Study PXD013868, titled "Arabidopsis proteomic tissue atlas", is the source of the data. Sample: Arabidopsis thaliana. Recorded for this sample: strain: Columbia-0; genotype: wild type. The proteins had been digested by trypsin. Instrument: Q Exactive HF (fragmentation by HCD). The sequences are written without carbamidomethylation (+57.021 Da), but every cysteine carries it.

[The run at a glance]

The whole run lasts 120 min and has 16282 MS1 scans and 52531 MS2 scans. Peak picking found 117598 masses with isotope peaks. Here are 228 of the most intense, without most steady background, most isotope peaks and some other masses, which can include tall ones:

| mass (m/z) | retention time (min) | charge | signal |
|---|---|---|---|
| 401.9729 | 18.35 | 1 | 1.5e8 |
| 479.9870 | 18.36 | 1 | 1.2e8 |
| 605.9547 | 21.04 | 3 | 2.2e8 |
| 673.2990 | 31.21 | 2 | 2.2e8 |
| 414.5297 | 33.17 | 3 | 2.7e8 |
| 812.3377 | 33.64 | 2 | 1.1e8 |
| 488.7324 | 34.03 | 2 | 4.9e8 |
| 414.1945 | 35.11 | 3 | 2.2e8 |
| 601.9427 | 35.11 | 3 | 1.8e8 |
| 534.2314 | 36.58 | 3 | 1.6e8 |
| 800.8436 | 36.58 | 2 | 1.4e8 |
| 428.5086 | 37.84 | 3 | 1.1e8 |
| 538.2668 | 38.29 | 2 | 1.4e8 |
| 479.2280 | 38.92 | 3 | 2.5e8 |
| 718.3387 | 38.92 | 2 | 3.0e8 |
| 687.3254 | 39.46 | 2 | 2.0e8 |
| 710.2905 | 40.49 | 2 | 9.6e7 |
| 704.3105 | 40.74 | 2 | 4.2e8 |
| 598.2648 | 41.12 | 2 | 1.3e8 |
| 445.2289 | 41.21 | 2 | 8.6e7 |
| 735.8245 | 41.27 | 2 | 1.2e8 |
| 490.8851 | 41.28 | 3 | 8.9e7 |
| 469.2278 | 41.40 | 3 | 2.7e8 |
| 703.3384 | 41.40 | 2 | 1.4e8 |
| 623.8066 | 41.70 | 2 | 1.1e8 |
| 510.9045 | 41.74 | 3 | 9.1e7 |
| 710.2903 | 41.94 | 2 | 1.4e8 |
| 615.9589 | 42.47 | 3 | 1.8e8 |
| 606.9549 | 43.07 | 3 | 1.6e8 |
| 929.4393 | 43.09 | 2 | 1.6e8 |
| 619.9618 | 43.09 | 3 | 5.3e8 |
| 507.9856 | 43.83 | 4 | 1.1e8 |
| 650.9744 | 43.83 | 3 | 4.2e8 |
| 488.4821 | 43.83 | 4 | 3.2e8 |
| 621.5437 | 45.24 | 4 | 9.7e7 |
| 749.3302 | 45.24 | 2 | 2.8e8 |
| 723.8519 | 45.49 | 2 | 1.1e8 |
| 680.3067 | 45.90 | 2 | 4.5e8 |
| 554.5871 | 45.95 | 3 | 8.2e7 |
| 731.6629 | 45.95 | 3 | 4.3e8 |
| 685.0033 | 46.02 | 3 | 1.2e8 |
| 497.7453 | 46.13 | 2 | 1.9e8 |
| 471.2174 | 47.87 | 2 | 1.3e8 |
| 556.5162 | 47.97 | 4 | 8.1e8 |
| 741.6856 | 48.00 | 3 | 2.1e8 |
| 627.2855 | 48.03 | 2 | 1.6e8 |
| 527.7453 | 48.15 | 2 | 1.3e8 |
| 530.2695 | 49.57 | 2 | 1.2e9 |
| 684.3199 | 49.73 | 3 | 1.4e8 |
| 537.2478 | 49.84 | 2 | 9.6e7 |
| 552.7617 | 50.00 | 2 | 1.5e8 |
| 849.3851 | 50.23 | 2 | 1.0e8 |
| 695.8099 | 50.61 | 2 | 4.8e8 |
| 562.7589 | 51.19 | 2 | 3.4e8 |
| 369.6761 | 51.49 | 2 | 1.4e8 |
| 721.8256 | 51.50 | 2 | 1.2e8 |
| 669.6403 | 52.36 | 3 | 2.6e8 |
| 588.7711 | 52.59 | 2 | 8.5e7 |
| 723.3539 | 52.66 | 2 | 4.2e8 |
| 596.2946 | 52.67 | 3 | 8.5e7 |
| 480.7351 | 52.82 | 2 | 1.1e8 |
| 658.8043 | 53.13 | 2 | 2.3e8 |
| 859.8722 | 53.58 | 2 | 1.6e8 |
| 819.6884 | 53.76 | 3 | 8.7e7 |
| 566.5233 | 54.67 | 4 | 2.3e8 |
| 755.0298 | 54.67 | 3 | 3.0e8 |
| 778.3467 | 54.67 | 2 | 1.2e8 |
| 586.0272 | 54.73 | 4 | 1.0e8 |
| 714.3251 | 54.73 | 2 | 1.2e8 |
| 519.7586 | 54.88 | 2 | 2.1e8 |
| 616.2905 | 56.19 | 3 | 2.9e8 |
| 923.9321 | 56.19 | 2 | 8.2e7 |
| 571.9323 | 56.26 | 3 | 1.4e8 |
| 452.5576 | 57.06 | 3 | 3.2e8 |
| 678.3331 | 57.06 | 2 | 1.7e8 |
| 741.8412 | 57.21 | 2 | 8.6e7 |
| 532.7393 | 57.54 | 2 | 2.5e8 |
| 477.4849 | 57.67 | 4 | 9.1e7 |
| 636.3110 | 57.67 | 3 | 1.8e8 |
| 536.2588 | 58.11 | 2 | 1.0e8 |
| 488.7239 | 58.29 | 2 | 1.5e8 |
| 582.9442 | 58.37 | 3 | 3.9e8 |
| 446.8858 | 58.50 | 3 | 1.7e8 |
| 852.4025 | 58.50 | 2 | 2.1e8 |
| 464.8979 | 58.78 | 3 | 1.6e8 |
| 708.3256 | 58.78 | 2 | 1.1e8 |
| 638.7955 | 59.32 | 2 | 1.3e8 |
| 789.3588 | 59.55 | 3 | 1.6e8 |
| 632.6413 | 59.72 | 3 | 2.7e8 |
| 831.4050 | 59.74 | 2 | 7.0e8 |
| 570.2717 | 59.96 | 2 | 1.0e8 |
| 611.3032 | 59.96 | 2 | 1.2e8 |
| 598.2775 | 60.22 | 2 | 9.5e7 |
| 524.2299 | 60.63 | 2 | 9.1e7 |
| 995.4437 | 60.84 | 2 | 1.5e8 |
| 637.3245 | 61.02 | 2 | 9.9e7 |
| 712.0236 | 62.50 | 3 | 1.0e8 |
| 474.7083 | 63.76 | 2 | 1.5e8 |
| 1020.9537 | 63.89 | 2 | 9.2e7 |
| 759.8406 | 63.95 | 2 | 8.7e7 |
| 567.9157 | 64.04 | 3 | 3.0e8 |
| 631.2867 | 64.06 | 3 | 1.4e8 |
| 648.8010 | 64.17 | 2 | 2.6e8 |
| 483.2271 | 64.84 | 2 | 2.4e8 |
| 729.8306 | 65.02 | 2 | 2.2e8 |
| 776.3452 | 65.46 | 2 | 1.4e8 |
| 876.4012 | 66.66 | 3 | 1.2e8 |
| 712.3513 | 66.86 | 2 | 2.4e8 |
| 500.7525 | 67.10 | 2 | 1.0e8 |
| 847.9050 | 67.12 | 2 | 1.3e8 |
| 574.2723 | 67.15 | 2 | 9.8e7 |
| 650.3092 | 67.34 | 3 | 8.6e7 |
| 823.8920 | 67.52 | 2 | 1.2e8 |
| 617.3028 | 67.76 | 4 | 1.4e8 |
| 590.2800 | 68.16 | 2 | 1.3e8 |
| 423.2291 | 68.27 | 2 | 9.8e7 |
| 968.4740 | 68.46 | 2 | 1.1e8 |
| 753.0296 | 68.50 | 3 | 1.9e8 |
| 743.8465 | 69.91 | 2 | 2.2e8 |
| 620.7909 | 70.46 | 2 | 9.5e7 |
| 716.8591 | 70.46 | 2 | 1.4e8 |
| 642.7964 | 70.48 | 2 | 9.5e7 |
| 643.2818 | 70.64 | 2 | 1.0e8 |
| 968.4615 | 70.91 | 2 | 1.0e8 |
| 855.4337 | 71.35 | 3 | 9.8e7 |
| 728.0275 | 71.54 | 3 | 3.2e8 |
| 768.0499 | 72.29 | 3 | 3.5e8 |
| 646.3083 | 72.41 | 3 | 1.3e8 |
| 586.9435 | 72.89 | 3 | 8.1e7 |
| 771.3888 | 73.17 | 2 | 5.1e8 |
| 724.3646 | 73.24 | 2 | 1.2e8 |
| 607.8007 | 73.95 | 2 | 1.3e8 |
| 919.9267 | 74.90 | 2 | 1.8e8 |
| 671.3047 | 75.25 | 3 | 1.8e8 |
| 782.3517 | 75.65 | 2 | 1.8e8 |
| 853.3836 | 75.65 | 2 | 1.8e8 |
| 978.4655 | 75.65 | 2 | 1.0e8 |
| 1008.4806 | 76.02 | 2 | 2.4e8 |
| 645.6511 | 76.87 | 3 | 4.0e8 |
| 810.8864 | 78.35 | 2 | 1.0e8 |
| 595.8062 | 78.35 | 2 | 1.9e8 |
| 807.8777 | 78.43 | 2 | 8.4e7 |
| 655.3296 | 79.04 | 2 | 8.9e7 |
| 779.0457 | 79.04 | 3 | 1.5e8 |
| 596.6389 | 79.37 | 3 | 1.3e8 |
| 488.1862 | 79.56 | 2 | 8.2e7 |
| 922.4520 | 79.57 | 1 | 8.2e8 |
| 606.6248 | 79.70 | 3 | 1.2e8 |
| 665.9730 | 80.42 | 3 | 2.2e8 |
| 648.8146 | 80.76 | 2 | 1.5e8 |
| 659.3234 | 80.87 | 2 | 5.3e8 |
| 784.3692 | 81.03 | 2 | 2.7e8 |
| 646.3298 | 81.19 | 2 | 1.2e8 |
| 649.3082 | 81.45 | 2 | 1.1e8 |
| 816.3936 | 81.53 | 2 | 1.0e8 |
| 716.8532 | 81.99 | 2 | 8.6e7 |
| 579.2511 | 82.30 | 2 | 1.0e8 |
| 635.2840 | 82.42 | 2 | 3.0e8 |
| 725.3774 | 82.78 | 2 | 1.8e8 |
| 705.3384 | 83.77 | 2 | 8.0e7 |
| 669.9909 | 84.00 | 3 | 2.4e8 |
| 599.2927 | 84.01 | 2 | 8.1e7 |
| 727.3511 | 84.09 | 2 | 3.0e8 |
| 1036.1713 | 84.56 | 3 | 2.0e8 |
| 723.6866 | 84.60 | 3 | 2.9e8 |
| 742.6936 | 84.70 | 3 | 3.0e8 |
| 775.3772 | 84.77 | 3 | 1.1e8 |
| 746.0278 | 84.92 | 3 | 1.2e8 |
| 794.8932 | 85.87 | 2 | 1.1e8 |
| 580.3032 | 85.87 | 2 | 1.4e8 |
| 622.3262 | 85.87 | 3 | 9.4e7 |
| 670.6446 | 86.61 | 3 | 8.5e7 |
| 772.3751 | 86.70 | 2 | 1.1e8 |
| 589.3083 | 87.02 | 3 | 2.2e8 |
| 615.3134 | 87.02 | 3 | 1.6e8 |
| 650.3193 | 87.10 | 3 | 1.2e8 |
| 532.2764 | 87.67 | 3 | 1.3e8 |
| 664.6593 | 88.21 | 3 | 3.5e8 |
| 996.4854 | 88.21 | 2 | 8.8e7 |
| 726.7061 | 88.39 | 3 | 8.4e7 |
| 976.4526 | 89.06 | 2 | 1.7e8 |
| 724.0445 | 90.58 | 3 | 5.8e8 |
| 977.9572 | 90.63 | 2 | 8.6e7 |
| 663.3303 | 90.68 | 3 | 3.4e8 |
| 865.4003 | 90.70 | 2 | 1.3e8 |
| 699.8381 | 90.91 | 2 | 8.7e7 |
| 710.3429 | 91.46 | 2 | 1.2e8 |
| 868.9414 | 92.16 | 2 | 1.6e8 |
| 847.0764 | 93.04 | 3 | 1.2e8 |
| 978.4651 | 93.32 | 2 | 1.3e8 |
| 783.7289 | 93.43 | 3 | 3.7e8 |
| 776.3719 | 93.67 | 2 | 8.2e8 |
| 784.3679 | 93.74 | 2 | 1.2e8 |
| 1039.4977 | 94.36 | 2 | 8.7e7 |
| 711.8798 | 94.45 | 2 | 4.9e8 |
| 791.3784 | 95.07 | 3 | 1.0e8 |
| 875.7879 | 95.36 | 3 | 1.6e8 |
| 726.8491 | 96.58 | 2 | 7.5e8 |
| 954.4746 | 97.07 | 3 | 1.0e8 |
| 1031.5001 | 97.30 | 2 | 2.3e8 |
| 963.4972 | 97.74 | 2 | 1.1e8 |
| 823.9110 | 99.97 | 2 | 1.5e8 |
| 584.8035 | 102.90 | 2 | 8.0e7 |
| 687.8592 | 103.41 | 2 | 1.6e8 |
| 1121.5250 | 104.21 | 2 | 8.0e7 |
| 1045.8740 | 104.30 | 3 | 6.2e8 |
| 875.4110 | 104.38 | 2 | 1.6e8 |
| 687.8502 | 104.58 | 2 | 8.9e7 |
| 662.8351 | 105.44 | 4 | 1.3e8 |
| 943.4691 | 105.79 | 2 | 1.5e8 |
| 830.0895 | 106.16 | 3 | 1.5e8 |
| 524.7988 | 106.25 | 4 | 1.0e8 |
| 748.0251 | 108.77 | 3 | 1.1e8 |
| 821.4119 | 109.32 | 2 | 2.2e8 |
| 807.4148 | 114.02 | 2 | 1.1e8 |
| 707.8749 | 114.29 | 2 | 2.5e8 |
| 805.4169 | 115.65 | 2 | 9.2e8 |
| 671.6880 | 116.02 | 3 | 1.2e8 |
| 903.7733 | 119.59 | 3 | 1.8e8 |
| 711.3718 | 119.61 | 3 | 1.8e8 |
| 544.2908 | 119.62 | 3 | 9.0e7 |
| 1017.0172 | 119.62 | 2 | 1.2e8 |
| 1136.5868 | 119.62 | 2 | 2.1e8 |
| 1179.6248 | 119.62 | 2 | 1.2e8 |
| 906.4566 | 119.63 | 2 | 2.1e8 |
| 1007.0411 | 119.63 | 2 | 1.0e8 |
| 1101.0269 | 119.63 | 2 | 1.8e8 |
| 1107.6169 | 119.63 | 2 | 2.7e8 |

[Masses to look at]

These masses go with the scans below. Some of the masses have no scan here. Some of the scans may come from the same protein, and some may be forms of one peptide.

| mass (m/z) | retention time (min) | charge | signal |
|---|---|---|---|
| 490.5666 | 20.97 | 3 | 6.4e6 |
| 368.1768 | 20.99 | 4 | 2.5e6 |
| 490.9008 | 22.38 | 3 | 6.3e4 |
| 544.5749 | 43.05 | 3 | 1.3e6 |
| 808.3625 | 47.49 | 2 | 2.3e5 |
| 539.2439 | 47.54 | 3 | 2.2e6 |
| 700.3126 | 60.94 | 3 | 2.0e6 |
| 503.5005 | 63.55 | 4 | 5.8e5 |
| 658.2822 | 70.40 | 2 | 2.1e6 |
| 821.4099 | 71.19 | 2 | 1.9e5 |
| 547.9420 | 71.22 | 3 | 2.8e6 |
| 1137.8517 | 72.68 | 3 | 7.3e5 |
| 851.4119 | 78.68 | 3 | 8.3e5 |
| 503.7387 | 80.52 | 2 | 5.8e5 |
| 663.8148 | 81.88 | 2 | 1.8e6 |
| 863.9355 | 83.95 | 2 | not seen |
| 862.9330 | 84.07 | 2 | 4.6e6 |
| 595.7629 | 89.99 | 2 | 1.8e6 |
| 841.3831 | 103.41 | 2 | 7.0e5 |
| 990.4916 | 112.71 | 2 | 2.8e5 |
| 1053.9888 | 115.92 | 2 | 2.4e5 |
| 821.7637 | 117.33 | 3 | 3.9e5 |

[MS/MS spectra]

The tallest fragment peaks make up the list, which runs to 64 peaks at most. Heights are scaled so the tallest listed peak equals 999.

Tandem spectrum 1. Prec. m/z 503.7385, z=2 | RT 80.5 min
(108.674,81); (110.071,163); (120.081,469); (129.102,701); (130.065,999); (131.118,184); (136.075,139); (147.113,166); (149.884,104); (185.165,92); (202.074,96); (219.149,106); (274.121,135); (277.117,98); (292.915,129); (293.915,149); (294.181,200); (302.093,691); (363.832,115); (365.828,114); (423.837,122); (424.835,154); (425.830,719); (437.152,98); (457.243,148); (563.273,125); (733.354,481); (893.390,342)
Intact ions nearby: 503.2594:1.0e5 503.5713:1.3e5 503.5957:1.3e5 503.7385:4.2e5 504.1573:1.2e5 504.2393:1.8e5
Peak annotations:
147.113: y1
294.181: y2
457.243: y3
733.354: y5
893.390: y6
274.121: b2
129.102: y1-H2O
120.081: immonium F
136.075: immonium Y
Plausible peptides:
  LCFEYFK (near certain)
Protein: Glutamate synthase 1 [NADH], chloroplastic (GLT1, Q9LV03)

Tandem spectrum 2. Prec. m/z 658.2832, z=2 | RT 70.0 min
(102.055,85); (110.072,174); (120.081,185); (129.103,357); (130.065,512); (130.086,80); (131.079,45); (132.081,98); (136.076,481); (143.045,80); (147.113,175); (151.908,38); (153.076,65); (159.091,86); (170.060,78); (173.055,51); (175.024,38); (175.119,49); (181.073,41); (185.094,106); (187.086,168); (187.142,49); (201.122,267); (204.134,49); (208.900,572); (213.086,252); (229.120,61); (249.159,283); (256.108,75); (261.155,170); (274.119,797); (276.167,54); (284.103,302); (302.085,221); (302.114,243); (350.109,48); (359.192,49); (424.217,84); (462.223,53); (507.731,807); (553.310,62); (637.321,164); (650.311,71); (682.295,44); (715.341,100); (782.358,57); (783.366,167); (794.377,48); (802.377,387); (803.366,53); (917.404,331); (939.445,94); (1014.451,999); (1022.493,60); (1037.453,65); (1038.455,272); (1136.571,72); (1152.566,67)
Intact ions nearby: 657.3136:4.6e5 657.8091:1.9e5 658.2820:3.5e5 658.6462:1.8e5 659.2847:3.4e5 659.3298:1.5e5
Peak annotations:
147.113: y1
204.134: y2
261.155: y3
424.217: y4
715.341: y7
802.377: y8
917.404: y9
1014.451: y10
507.731: y10 2+
302.114: b2
129.103: y1-H2O
130.086: y1-NH3
284.103: b2-H2O
274.119: a2
185.094: internal PD-CO
213.086: internal PD
120.081: immonium F
136.076: immonium Y
159.091: immonium W
Plausible peptides:
  DWPDSGSFYGGK (near certain)
Protein: Probable inactive purple acid phosphatase 27 (PAP27, Q5MAU8)

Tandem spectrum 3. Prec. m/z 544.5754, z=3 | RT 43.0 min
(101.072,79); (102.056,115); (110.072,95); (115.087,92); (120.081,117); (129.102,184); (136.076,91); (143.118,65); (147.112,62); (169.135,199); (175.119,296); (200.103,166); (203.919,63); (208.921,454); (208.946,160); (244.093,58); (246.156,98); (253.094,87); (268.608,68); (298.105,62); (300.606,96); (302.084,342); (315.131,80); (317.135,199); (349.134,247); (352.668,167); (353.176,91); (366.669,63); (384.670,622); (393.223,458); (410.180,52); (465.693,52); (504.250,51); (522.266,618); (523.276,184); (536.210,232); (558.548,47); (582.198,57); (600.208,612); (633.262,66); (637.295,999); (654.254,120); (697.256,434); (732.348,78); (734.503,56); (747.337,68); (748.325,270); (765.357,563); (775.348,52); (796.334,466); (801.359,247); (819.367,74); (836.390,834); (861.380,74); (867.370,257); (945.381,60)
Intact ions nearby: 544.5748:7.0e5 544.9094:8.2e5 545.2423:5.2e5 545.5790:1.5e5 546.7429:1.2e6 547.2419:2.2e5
Peak annotations:
175.119: y1
246.156: y2
393.223: y3
522.266: y4
637.295: y5
765.357: y6
836.390: y7
600.208: b5
300.606: b5 2+
697.256: b6
349.134: b6 2+
796.334: b7
867.370: b8
504.250: y4-H2O
747.337: y6-H2O
748.325: y6-NH3
819.367: y7-NH3
410.180: y7-NH3 2+
536.210: b5-CH4SO
582.198: b5-H2O
633.262: b6-CH4SO
200.103: internal AQ
244.093: internal QD
253.094: internal HD
315.131: internal AQD
101.072: immonium Q
102.056: immonium E
110.072: immonium H
120.081: immonium F
Plausible peptides:
  M[Oxidation]AEHDPVAQDEFAR (near certain)
Protein: Armadillo repeat only 4 (ARO4, Q38957)

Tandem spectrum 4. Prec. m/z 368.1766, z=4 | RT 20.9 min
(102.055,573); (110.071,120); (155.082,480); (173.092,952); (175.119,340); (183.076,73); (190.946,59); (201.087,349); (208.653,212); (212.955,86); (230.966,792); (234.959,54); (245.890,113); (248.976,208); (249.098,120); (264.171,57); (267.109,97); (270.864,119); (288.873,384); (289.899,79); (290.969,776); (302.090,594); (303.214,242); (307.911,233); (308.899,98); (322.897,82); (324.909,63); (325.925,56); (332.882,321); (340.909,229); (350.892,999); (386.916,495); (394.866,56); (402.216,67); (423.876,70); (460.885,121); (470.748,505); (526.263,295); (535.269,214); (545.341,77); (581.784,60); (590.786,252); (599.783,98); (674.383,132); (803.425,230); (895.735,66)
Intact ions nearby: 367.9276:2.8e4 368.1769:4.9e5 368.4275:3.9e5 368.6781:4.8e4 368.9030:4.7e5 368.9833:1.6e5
Peak annotations:
175.119: y1
303.214: y2
208.653: y3 2+
545.341: y4
674.383: y5
803.425: y6
402.216: y6 2+
470.748: y7 2+
535.269: y8 2+
599.783: y9 2+
423.876: y10 3+
201.087: b2
264.171: y4-H2O 2+
526.263: y8-H2O 2+
590.786: y9-H2O 2+
183.076: b2-H2O
173.092: a2
102.055: immonium E
110.071: immonium H
Plausible peptides:
  AEAEEHEEELKR (near certain)
Protein: Nucleolar complex-associated protein 2 (NOC2, Q9ZPV5)

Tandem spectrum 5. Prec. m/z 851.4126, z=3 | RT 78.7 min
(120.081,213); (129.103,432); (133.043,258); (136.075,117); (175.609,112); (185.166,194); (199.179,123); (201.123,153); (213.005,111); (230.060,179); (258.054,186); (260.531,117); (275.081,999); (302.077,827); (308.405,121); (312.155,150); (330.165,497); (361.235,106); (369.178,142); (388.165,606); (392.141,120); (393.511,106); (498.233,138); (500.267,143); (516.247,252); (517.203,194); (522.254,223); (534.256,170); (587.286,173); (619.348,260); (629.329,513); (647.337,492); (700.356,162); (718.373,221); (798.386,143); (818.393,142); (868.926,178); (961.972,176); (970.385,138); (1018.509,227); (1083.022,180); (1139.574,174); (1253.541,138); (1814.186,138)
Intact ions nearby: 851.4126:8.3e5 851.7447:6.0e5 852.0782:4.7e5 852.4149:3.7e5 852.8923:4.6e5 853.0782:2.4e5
Peak annotations:
1253.541: y10
798.386: y13 2+
961.972: y16 2+
1018.509: y17 2+
1083.022: y18 2+
1139.574: y19 2+
275.081: b2
388.165: b3
517.203: b4
129.103: y1-H2O
619.348: y5-NH3
258.054: b2-NH3
133.043: a1
Plausible peptides:
  CNLELVDLDKVEDEEDKM[Oxidation]TLK (very likely)
Protein: Glutamate synthase 1 [NADH], chloroplastic (GLT1, Q9LV03)

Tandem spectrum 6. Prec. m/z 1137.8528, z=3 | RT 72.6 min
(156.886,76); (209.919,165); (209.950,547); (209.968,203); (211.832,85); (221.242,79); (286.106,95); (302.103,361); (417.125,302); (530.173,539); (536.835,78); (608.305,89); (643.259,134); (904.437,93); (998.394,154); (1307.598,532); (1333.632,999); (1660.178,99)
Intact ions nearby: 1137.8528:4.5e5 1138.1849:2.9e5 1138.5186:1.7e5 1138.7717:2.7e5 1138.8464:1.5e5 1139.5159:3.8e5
Peak annotations: no ion series assigned
Plausible peptides: none found

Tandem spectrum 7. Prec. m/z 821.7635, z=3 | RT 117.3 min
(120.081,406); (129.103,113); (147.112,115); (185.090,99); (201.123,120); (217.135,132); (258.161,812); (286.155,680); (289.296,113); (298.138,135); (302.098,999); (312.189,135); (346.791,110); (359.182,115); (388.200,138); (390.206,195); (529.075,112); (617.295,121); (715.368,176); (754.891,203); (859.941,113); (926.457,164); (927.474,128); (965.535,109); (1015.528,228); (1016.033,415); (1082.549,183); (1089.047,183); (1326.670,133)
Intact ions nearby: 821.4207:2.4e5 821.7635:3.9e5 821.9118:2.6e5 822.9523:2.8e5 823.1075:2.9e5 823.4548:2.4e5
Peak annotations:
390.206: y4
715.368: y7
859.941: y17 2+
1015.528: y20 2+
1089.047: y21 2+
286.155: b2
1082.549: y11-H2O
258.161: a2
201.123: internal SL
302.098: internal DEG
312.189: internal PTL
120.081: immonium F
1016.033: y20 2+ 13C
Plausible peptides:
  WVFPTLVGFSLDEGAKPLDGASR selected as M+1 (toss-up)
Protein: DNA mismatch repair protein MSH1, mitochondrial (MSH1, Q84LK0), if the peptide is right

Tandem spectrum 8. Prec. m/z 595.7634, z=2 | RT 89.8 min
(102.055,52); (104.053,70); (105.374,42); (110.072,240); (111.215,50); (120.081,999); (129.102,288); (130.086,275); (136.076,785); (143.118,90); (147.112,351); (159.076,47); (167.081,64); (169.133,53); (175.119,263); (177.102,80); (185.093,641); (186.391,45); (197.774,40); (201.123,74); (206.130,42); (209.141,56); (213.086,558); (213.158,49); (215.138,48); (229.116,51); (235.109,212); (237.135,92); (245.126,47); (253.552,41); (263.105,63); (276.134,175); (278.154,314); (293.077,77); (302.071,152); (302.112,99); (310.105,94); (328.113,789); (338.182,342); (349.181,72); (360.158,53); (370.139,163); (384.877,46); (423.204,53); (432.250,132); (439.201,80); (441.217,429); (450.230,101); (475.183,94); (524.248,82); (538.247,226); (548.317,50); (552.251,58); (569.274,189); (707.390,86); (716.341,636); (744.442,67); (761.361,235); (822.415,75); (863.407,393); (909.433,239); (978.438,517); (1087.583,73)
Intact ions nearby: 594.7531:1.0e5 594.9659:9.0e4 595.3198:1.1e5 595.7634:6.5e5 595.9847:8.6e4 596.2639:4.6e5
Peak annotations:
147.112: y1
278.154: y2
441.217: y3
569.274: y4
716.341: y5
863.407: y6
978.438: y7
538.247: y8 2+
213.086: b2
328.113: b3
475.183: b4
129.102: y1-H2O
130.086: y1-NH3
423.204: y3-H2O
552.251: y4-NH3
310.105: b3-H2O
185.093: a2
235.109: internal DF-CO
263.105: internal DF
276.134: internal FQ
104.053: immonium M
120.081: immonium F
136.076: immonium Y
Plausible peptides:
  DPDFFQYMK (near certain)
Protein: Nucleolar complex-associated protein 2 (NOC2, Q9ZPV5)

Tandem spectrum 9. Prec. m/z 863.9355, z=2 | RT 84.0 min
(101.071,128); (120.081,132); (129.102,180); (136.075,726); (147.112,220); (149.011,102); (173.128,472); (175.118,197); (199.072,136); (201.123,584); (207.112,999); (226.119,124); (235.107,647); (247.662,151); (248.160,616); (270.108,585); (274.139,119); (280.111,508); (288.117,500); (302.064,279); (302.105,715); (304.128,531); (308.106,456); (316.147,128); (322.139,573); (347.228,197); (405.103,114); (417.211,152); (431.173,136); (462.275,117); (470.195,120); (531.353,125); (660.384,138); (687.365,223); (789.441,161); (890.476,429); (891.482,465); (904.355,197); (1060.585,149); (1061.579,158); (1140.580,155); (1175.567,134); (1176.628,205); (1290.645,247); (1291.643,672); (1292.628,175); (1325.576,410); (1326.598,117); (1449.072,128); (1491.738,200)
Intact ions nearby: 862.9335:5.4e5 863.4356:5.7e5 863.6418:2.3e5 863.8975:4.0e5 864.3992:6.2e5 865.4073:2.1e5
Peak annotations:
147.112: y1
248.160: y2
347.228: y3
531.353: y5
660.384: y6
789.441: y7
890.476: y8
1060.585: y10
1290.645: y12
235.107: b2
322.139: b3
129.102: y1-H2O
304.128: b3-H2O
417.211: b4-H2O
207.112: a2
431.173: internal SLDD
136.075: immonium Y
891.482: y8 13C
1291.643: y12 13C
Plausible peptides:
  AYSLDDGLTEEALVTK selected as M+2 (near certain)
Protein: DNA mismatch repair protein MSH1, mitochondrial (MSH1, Q84LK0)

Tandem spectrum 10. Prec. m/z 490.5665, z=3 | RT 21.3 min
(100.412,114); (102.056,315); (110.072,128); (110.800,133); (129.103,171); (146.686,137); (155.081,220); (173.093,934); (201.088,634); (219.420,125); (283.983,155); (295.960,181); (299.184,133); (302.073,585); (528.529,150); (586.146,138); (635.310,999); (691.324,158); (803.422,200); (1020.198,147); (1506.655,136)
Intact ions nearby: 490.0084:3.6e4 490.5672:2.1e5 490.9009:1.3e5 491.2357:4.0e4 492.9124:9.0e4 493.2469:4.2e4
Peak annotations:
803.422: y6
635.310: y10 2+
201.088: b2
691.324: y11-NH3 2+
173.093: a2
102.056: immonium E
110.072: immonium H
Plausible peptides:
  AEAEEHEEELKR (toss-up)
Protein: Nucleolar complex-associated protein 2 (NOC2, Q9ZPV5), if the peptide is right

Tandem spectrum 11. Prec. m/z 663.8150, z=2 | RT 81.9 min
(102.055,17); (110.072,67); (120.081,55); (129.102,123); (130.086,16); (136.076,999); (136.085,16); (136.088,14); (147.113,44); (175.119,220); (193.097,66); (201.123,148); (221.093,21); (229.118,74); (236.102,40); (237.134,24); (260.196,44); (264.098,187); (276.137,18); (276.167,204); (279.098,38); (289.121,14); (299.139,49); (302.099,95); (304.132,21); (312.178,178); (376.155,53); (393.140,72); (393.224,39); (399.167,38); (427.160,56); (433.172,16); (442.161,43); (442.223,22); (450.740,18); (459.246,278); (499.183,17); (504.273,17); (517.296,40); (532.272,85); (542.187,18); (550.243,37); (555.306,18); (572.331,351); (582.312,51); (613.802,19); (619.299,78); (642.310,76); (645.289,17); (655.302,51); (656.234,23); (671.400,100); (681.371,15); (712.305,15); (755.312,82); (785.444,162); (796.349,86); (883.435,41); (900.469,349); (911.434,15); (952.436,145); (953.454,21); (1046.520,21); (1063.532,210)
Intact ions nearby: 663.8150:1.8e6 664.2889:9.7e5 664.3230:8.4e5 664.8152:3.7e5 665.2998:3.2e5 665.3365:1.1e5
Peak annotations:
175.119: y1
312.178: y2
459.246: y3
572.331: y4
671.400: y5
785.444: y6
393.224: y6 2+
900.469: y7
450.740: y7 2+
1063.532: y8
532.272: y8 2+
613.802: y9 2+
264.098: b2
427.160: b3
542.187: b4
656.234: b5
442.223: y3-NH3
555.306: y4-NH3
883.435: y7-NH3
236.102: a2
399.167: a3
655.302: precursor-NH3 2+
279.098: internal YD
393.140: internal YDN
442.161: internal YYD
110.072: immonium H
120.081: immonium F
136.076: immonium Y
Plausible peptides:
  [Carbamyl]-GYYDNVLFHR (very likely)
Protein: Peptidyl-prolyl cis-trans isomerase CYP18-2 (CYP18-2, Q9SIH1)

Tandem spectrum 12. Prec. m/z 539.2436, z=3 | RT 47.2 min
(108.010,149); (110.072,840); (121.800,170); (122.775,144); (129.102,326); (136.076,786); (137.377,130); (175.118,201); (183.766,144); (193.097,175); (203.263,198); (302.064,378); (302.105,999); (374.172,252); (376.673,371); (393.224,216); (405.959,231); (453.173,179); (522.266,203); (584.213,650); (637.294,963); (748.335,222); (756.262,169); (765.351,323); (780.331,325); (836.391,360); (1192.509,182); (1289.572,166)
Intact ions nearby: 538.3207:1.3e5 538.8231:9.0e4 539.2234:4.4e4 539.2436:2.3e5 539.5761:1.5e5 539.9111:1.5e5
Compared with scan 3, this peptide measures about 16.00 Da lighter. Shared peaks include scan 3's y1, y3, y4, y5, y6 and y7. Shifted by that mass: scan 3's b5 to 584.213, b7 to 780.331.
Peak annotations:
175.118: y1
393.224: y3
522.266: y4
637.294: y5
765.351: y6
836.391: y7
584.213: b5
780.331: b7
374.172: y6-H2O 2+
453.173: internal AEHD
110.072: immonium H
Plausible peptides:
  MAEHDPVAQDEFAR (near certain)
Protein: Armadillo repeat only 4 (ARO4, Q38957)

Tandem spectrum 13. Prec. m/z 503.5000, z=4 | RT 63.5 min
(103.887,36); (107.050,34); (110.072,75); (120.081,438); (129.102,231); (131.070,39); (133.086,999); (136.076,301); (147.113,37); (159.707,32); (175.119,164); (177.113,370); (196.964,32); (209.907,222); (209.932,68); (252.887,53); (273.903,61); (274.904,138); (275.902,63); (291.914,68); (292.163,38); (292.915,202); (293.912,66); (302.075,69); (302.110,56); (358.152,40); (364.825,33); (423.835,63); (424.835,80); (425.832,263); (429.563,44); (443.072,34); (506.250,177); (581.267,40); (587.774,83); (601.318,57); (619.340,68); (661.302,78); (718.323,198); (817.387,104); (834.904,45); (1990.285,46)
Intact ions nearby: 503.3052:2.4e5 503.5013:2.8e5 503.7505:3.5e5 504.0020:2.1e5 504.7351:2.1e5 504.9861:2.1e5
Peak annotations:
175.119: y1
581.267: y4
718.323: y5
817.387: y6
506.250: y8 2+
587.774: y9 2+
661.302: y10 2+
292.163: b2
619.340: b5
358.152: internal YGH
110.072: immonium H
120.081: immonium F
136.076: immonium Y
Plausible peptides:
  YKVDIAFYGHVHNYER (toss-up)
  YKVDLAFYGHVHNYER (long shot)
Leucine and isoleucine cannot be told apart here.
Protein: Probable inactive purple acid phosphatase 27 (PAP27, Q5MAU8) (or a close relative)

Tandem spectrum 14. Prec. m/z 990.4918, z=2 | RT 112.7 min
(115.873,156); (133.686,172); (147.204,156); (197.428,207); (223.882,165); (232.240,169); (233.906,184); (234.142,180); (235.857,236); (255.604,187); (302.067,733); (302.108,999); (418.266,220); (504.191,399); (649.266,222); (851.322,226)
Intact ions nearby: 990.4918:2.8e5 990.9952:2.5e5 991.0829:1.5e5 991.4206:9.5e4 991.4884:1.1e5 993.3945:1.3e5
Peak annotations:
234.142: y2
418.266: y4
649.266: b6
851.322: b8
Plausible peptides:
  [Gln->pyro-Glu]-QDHGLDMALDQELIALSK (toss-up)
Protein: Glutamate synthase 1 [NADH], chloroplastic (GLT1, Q9LV03), if the peptide is right

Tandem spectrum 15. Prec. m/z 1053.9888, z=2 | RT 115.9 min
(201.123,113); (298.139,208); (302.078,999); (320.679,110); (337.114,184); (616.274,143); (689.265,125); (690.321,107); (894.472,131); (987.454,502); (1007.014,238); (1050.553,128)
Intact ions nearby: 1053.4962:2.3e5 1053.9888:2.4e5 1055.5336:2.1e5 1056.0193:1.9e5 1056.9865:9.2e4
Peak annotations:
690.321: y5
987.454: y8
201.123: b2
298.139: internal PEA
Plausible peptides:
  SLPEAVM[Oxidation]MMIPEAWQNDK selected as M+1 (long shot)
  SLPEAVMM[Oxidation]MIPEAWQNDK selected as M+1 (long shot)
  SLPEAVMMM[Oxidation]IPEAWQNDK selected as M+1 (long shot)
The site of the modification is ambiguous.
Protein: Glutamate synthase 1 [NADH], chloroplastic (GLT1, Q9LV03), if the peptide is right

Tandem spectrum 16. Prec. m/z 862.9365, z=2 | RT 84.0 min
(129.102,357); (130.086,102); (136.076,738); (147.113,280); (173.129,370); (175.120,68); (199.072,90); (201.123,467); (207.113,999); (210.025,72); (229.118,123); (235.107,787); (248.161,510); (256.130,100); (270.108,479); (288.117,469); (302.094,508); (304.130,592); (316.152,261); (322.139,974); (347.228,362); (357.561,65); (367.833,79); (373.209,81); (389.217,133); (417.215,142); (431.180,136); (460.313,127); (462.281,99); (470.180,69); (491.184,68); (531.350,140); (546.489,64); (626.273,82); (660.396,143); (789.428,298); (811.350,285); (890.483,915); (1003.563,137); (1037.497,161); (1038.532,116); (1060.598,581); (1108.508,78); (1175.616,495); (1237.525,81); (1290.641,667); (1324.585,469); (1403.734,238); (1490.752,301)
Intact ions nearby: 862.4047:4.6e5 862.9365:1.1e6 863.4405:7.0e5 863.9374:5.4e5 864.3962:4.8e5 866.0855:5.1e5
Peak annotations:
147.113: y1
248.161: y2
347.228: y3
460.313: y4
531.350: y5
660.396: y6
789.428: y7
890.483: y8
1003.563: y9
1060.598: y10
1175.616: y11
1290.641: y12
1403.734: y13
1490.752: y14
235.107: b2
322.139: b3
129.102: y1-H2O
130.086: y1-NH3
304.130: b3-H2O
417.215: b4-H2O
207.113: a2
173.129: internal SL-CO
201.123: internal SL
229.118: internal LD
316.152: internal SLD
431.180: internal SLDD
136.076: immonium Y
Plausible peptides:
  AYSLDDGLTEEALVTK (near certain)
Protein: DNA mismatch repair protein MSH1, mitochondrial (MSH1, Q84LK0)

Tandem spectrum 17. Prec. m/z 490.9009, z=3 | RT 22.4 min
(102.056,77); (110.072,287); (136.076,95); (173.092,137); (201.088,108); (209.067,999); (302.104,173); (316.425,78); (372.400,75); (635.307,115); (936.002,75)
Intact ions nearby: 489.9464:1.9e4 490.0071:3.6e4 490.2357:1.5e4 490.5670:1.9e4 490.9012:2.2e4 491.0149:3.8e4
Peak annotations:
635.307: y10 2+
201.088: b2
173.092: a2
102.056: immonium E
110.072: immonium H
Plausible peptides:
  AEAEEHEEELKR selected as M+1 (toss-up)
Protein: Nucleolar complex-associated protein 2 (NOC2, Q9ZPV5), if the peptide is right

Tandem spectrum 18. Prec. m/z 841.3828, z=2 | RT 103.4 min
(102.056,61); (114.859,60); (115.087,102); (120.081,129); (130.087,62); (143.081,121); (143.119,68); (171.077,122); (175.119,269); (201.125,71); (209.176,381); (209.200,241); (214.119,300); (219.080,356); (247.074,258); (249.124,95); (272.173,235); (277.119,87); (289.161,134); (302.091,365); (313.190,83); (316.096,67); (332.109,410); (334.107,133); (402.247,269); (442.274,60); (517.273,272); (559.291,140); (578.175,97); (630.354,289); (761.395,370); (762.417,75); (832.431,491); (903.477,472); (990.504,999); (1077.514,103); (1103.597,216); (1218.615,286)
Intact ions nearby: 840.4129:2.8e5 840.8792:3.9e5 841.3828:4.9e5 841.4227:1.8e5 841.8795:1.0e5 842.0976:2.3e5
Peak annotations:
175.119: y1
289.161: y2
402.247: y3
517.273: y4
630.354: y5
761.395: y6
832.431: y7
903.477: y8
990.504: y9
1103.597: y10
1218.615: y11
247.074: b2
334.107: b3
578.175: b5
316.096: b3-H2O
219.080: a2
115.087: internal AA-CO
143.081: internal AA
201.125: internal LS
332.109: internal SED
102.056: immonium E
Plausible peptides:
  DMSEDLSAAMLDLNR selected as M+1 (near certain)
Protein: ENHANCER OF AG-4 protein 2 (HUA2, Q9XER9)

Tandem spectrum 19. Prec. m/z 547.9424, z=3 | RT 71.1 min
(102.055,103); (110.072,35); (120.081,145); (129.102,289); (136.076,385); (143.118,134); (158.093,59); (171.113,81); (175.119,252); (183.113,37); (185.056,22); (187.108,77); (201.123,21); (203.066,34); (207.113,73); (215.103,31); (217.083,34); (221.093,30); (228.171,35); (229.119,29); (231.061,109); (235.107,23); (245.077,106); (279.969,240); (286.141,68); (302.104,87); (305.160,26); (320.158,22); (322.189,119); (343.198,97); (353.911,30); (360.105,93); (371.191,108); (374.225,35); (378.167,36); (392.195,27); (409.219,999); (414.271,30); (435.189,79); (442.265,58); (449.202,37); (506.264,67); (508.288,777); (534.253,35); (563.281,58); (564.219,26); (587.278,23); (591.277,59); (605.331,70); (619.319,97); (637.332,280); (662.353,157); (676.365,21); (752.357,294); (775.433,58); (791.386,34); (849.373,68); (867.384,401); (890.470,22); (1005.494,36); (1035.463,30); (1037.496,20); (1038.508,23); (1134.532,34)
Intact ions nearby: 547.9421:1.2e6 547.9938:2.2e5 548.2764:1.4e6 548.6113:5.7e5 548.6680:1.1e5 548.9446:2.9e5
Peak annotations:
175.119: y1
322.189: y2
409.219: y3
508.288: y4
637.332: y5
752.357: y6
867.384: y7
1037.496: y9
228.171: b2
343.198: b3
442.265: b4
605.331: b5
662.353: b6
775.433: b7
890.470: b8
1005.494: b9
1134.532: b10
158.093: y1-NH3
305.160: y2-NH3
392.195: y3-NH3
619.319: y5-H2O
849.373: y7-H2O
414.271: a4
143.118: internal GL-CO
171.113: internal GL
187.108: internal VS
201.123: internal LD-CO
203.066: internal DD-CO
207.113: internal SF-CO
215.103: internal DV
217.083: internal DE-CO
221.093: internal YG
229.119: internal LD
231.061: internal DD
235.107: internal SF
245.077: internal DE
286.141: internal GLD
360.105: internal DDE
378.167: internal DVY
435.189: internal DVYG
449.202: internal YGLD
506.264: internal KDVY
102.055: immonium E
120.081: immonium F
136.076: immonium Y
1038.508: y9 13C
Plausible peptides:
  VKDVYGLDDEVSFR (near certain)
Protein: DNA mismatch repair protein MSH1, mitochondrial (MSH1, Q84LK0)

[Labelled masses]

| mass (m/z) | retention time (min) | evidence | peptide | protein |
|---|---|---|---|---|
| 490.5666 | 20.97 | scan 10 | AEAEEHEEELKR (uncertain) | NOC2, if the peptide is right |
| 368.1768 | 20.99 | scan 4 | AEAEEHEEELKR | NOC2 |
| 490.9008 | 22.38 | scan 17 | AEAEEHEEELKR selected as M+1 (only a guess) | NOC2, if the peptide is right |
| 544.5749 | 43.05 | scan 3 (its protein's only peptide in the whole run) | M[Oxidation]AEHDPVAQDEFAR | ARO4 (rests on one peptide) |
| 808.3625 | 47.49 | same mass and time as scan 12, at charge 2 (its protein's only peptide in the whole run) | MAEHDPVAQDEFAR | ARO4 (rests on one peptide) |
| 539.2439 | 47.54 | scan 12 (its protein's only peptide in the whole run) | MAEHDPVAQDEFAR | ARO4 (rests on one peptide) |
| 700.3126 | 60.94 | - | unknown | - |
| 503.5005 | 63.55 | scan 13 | YKVDIAFYGHVHNYER (I or L uncertain) | PAP27 (or a close relative) |
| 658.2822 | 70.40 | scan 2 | DWPDSGSFYGGK | PAP27 |
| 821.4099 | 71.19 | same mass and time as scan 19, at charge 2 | VKDVYGLDDEVSFR | MSH1 |
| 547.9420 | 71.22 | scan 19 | VKDVYGLDDEVSFR | MSH1 |
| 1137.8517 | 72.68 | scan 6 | unknown | - |
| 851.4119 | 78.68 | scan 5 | CNLELVDLDKVEDEEDKM[Oxidation]TLK | GLT1 |
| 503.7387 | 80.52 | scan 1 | LCFEYFK | GLT1 |
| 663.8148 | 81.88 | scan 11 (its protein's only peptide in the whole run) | [Carbamyl]-GYYDNVLFHR | CYP18-2 (rests on one peptide) |
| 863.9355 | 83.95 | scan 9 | AYSLDDGLTEEALVTK selected as M+2 | MSH1 |
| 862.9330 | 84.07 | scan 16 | AYSLDDGLTEEALVTK | MSH1 |
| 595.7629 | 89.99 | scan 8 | DPDFFQYMK | NOC2 |
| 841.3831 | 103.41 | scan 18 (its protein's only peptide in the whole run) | DMSEDLSAAMLDLNR selected as M+1 | HUA2 (rests on one peptide) |
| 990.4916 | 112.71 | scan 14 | [Gln->pyro-Glu]-QDHGLDMALDQELIALSK (uncertain) | GLT1, if the peptide is right |
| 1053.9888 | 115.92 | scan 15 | SLPEAVM[Oxidation]MMIPEAWQNDK selected as M+1 (only a guess) | GLT1, if the peptide is right |
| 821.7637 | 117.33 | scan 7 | WVFPTLVGFSLDEGAKPLDGASR selected as M+1 (uncertain) | MSH1, if the peptide is right |

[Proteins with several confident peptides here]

- Scans 1 and 5: 2 peptides of Glutamate synthase 1 [NADH], chloroplastic (GLT1, Q9LV03). These scans cover residues 637-643 and 1572-1592 of its 2208 residues. Scans 14 and 15 may belong here too.
- Scans 2 and 13: 2 peptides of Probable inactive purple acid phosphatase 27 (PAP27, Q5MAU8). These scans cover residues 371-382 and 489-504 of its 611 residues. 1 of the peptides could also come from a close relative.
- Scans 4 and 8: 2 peptides of Nucleolar complex-associated protein 2 (NOC2, Q9ZPV5). These scans cover residues 54-65 and 70-78 of its 764 residues. Scans 10 and 17 may belong here too.
- Scans 9, 16 and 19: 2 peptides of DNA mismatch repair protein MSH1, mitochondrial (MSH1, Q84LK0). These scans cover residues 269-284 and 342-355 of its 1118 residues. Scan 7 may belong here too.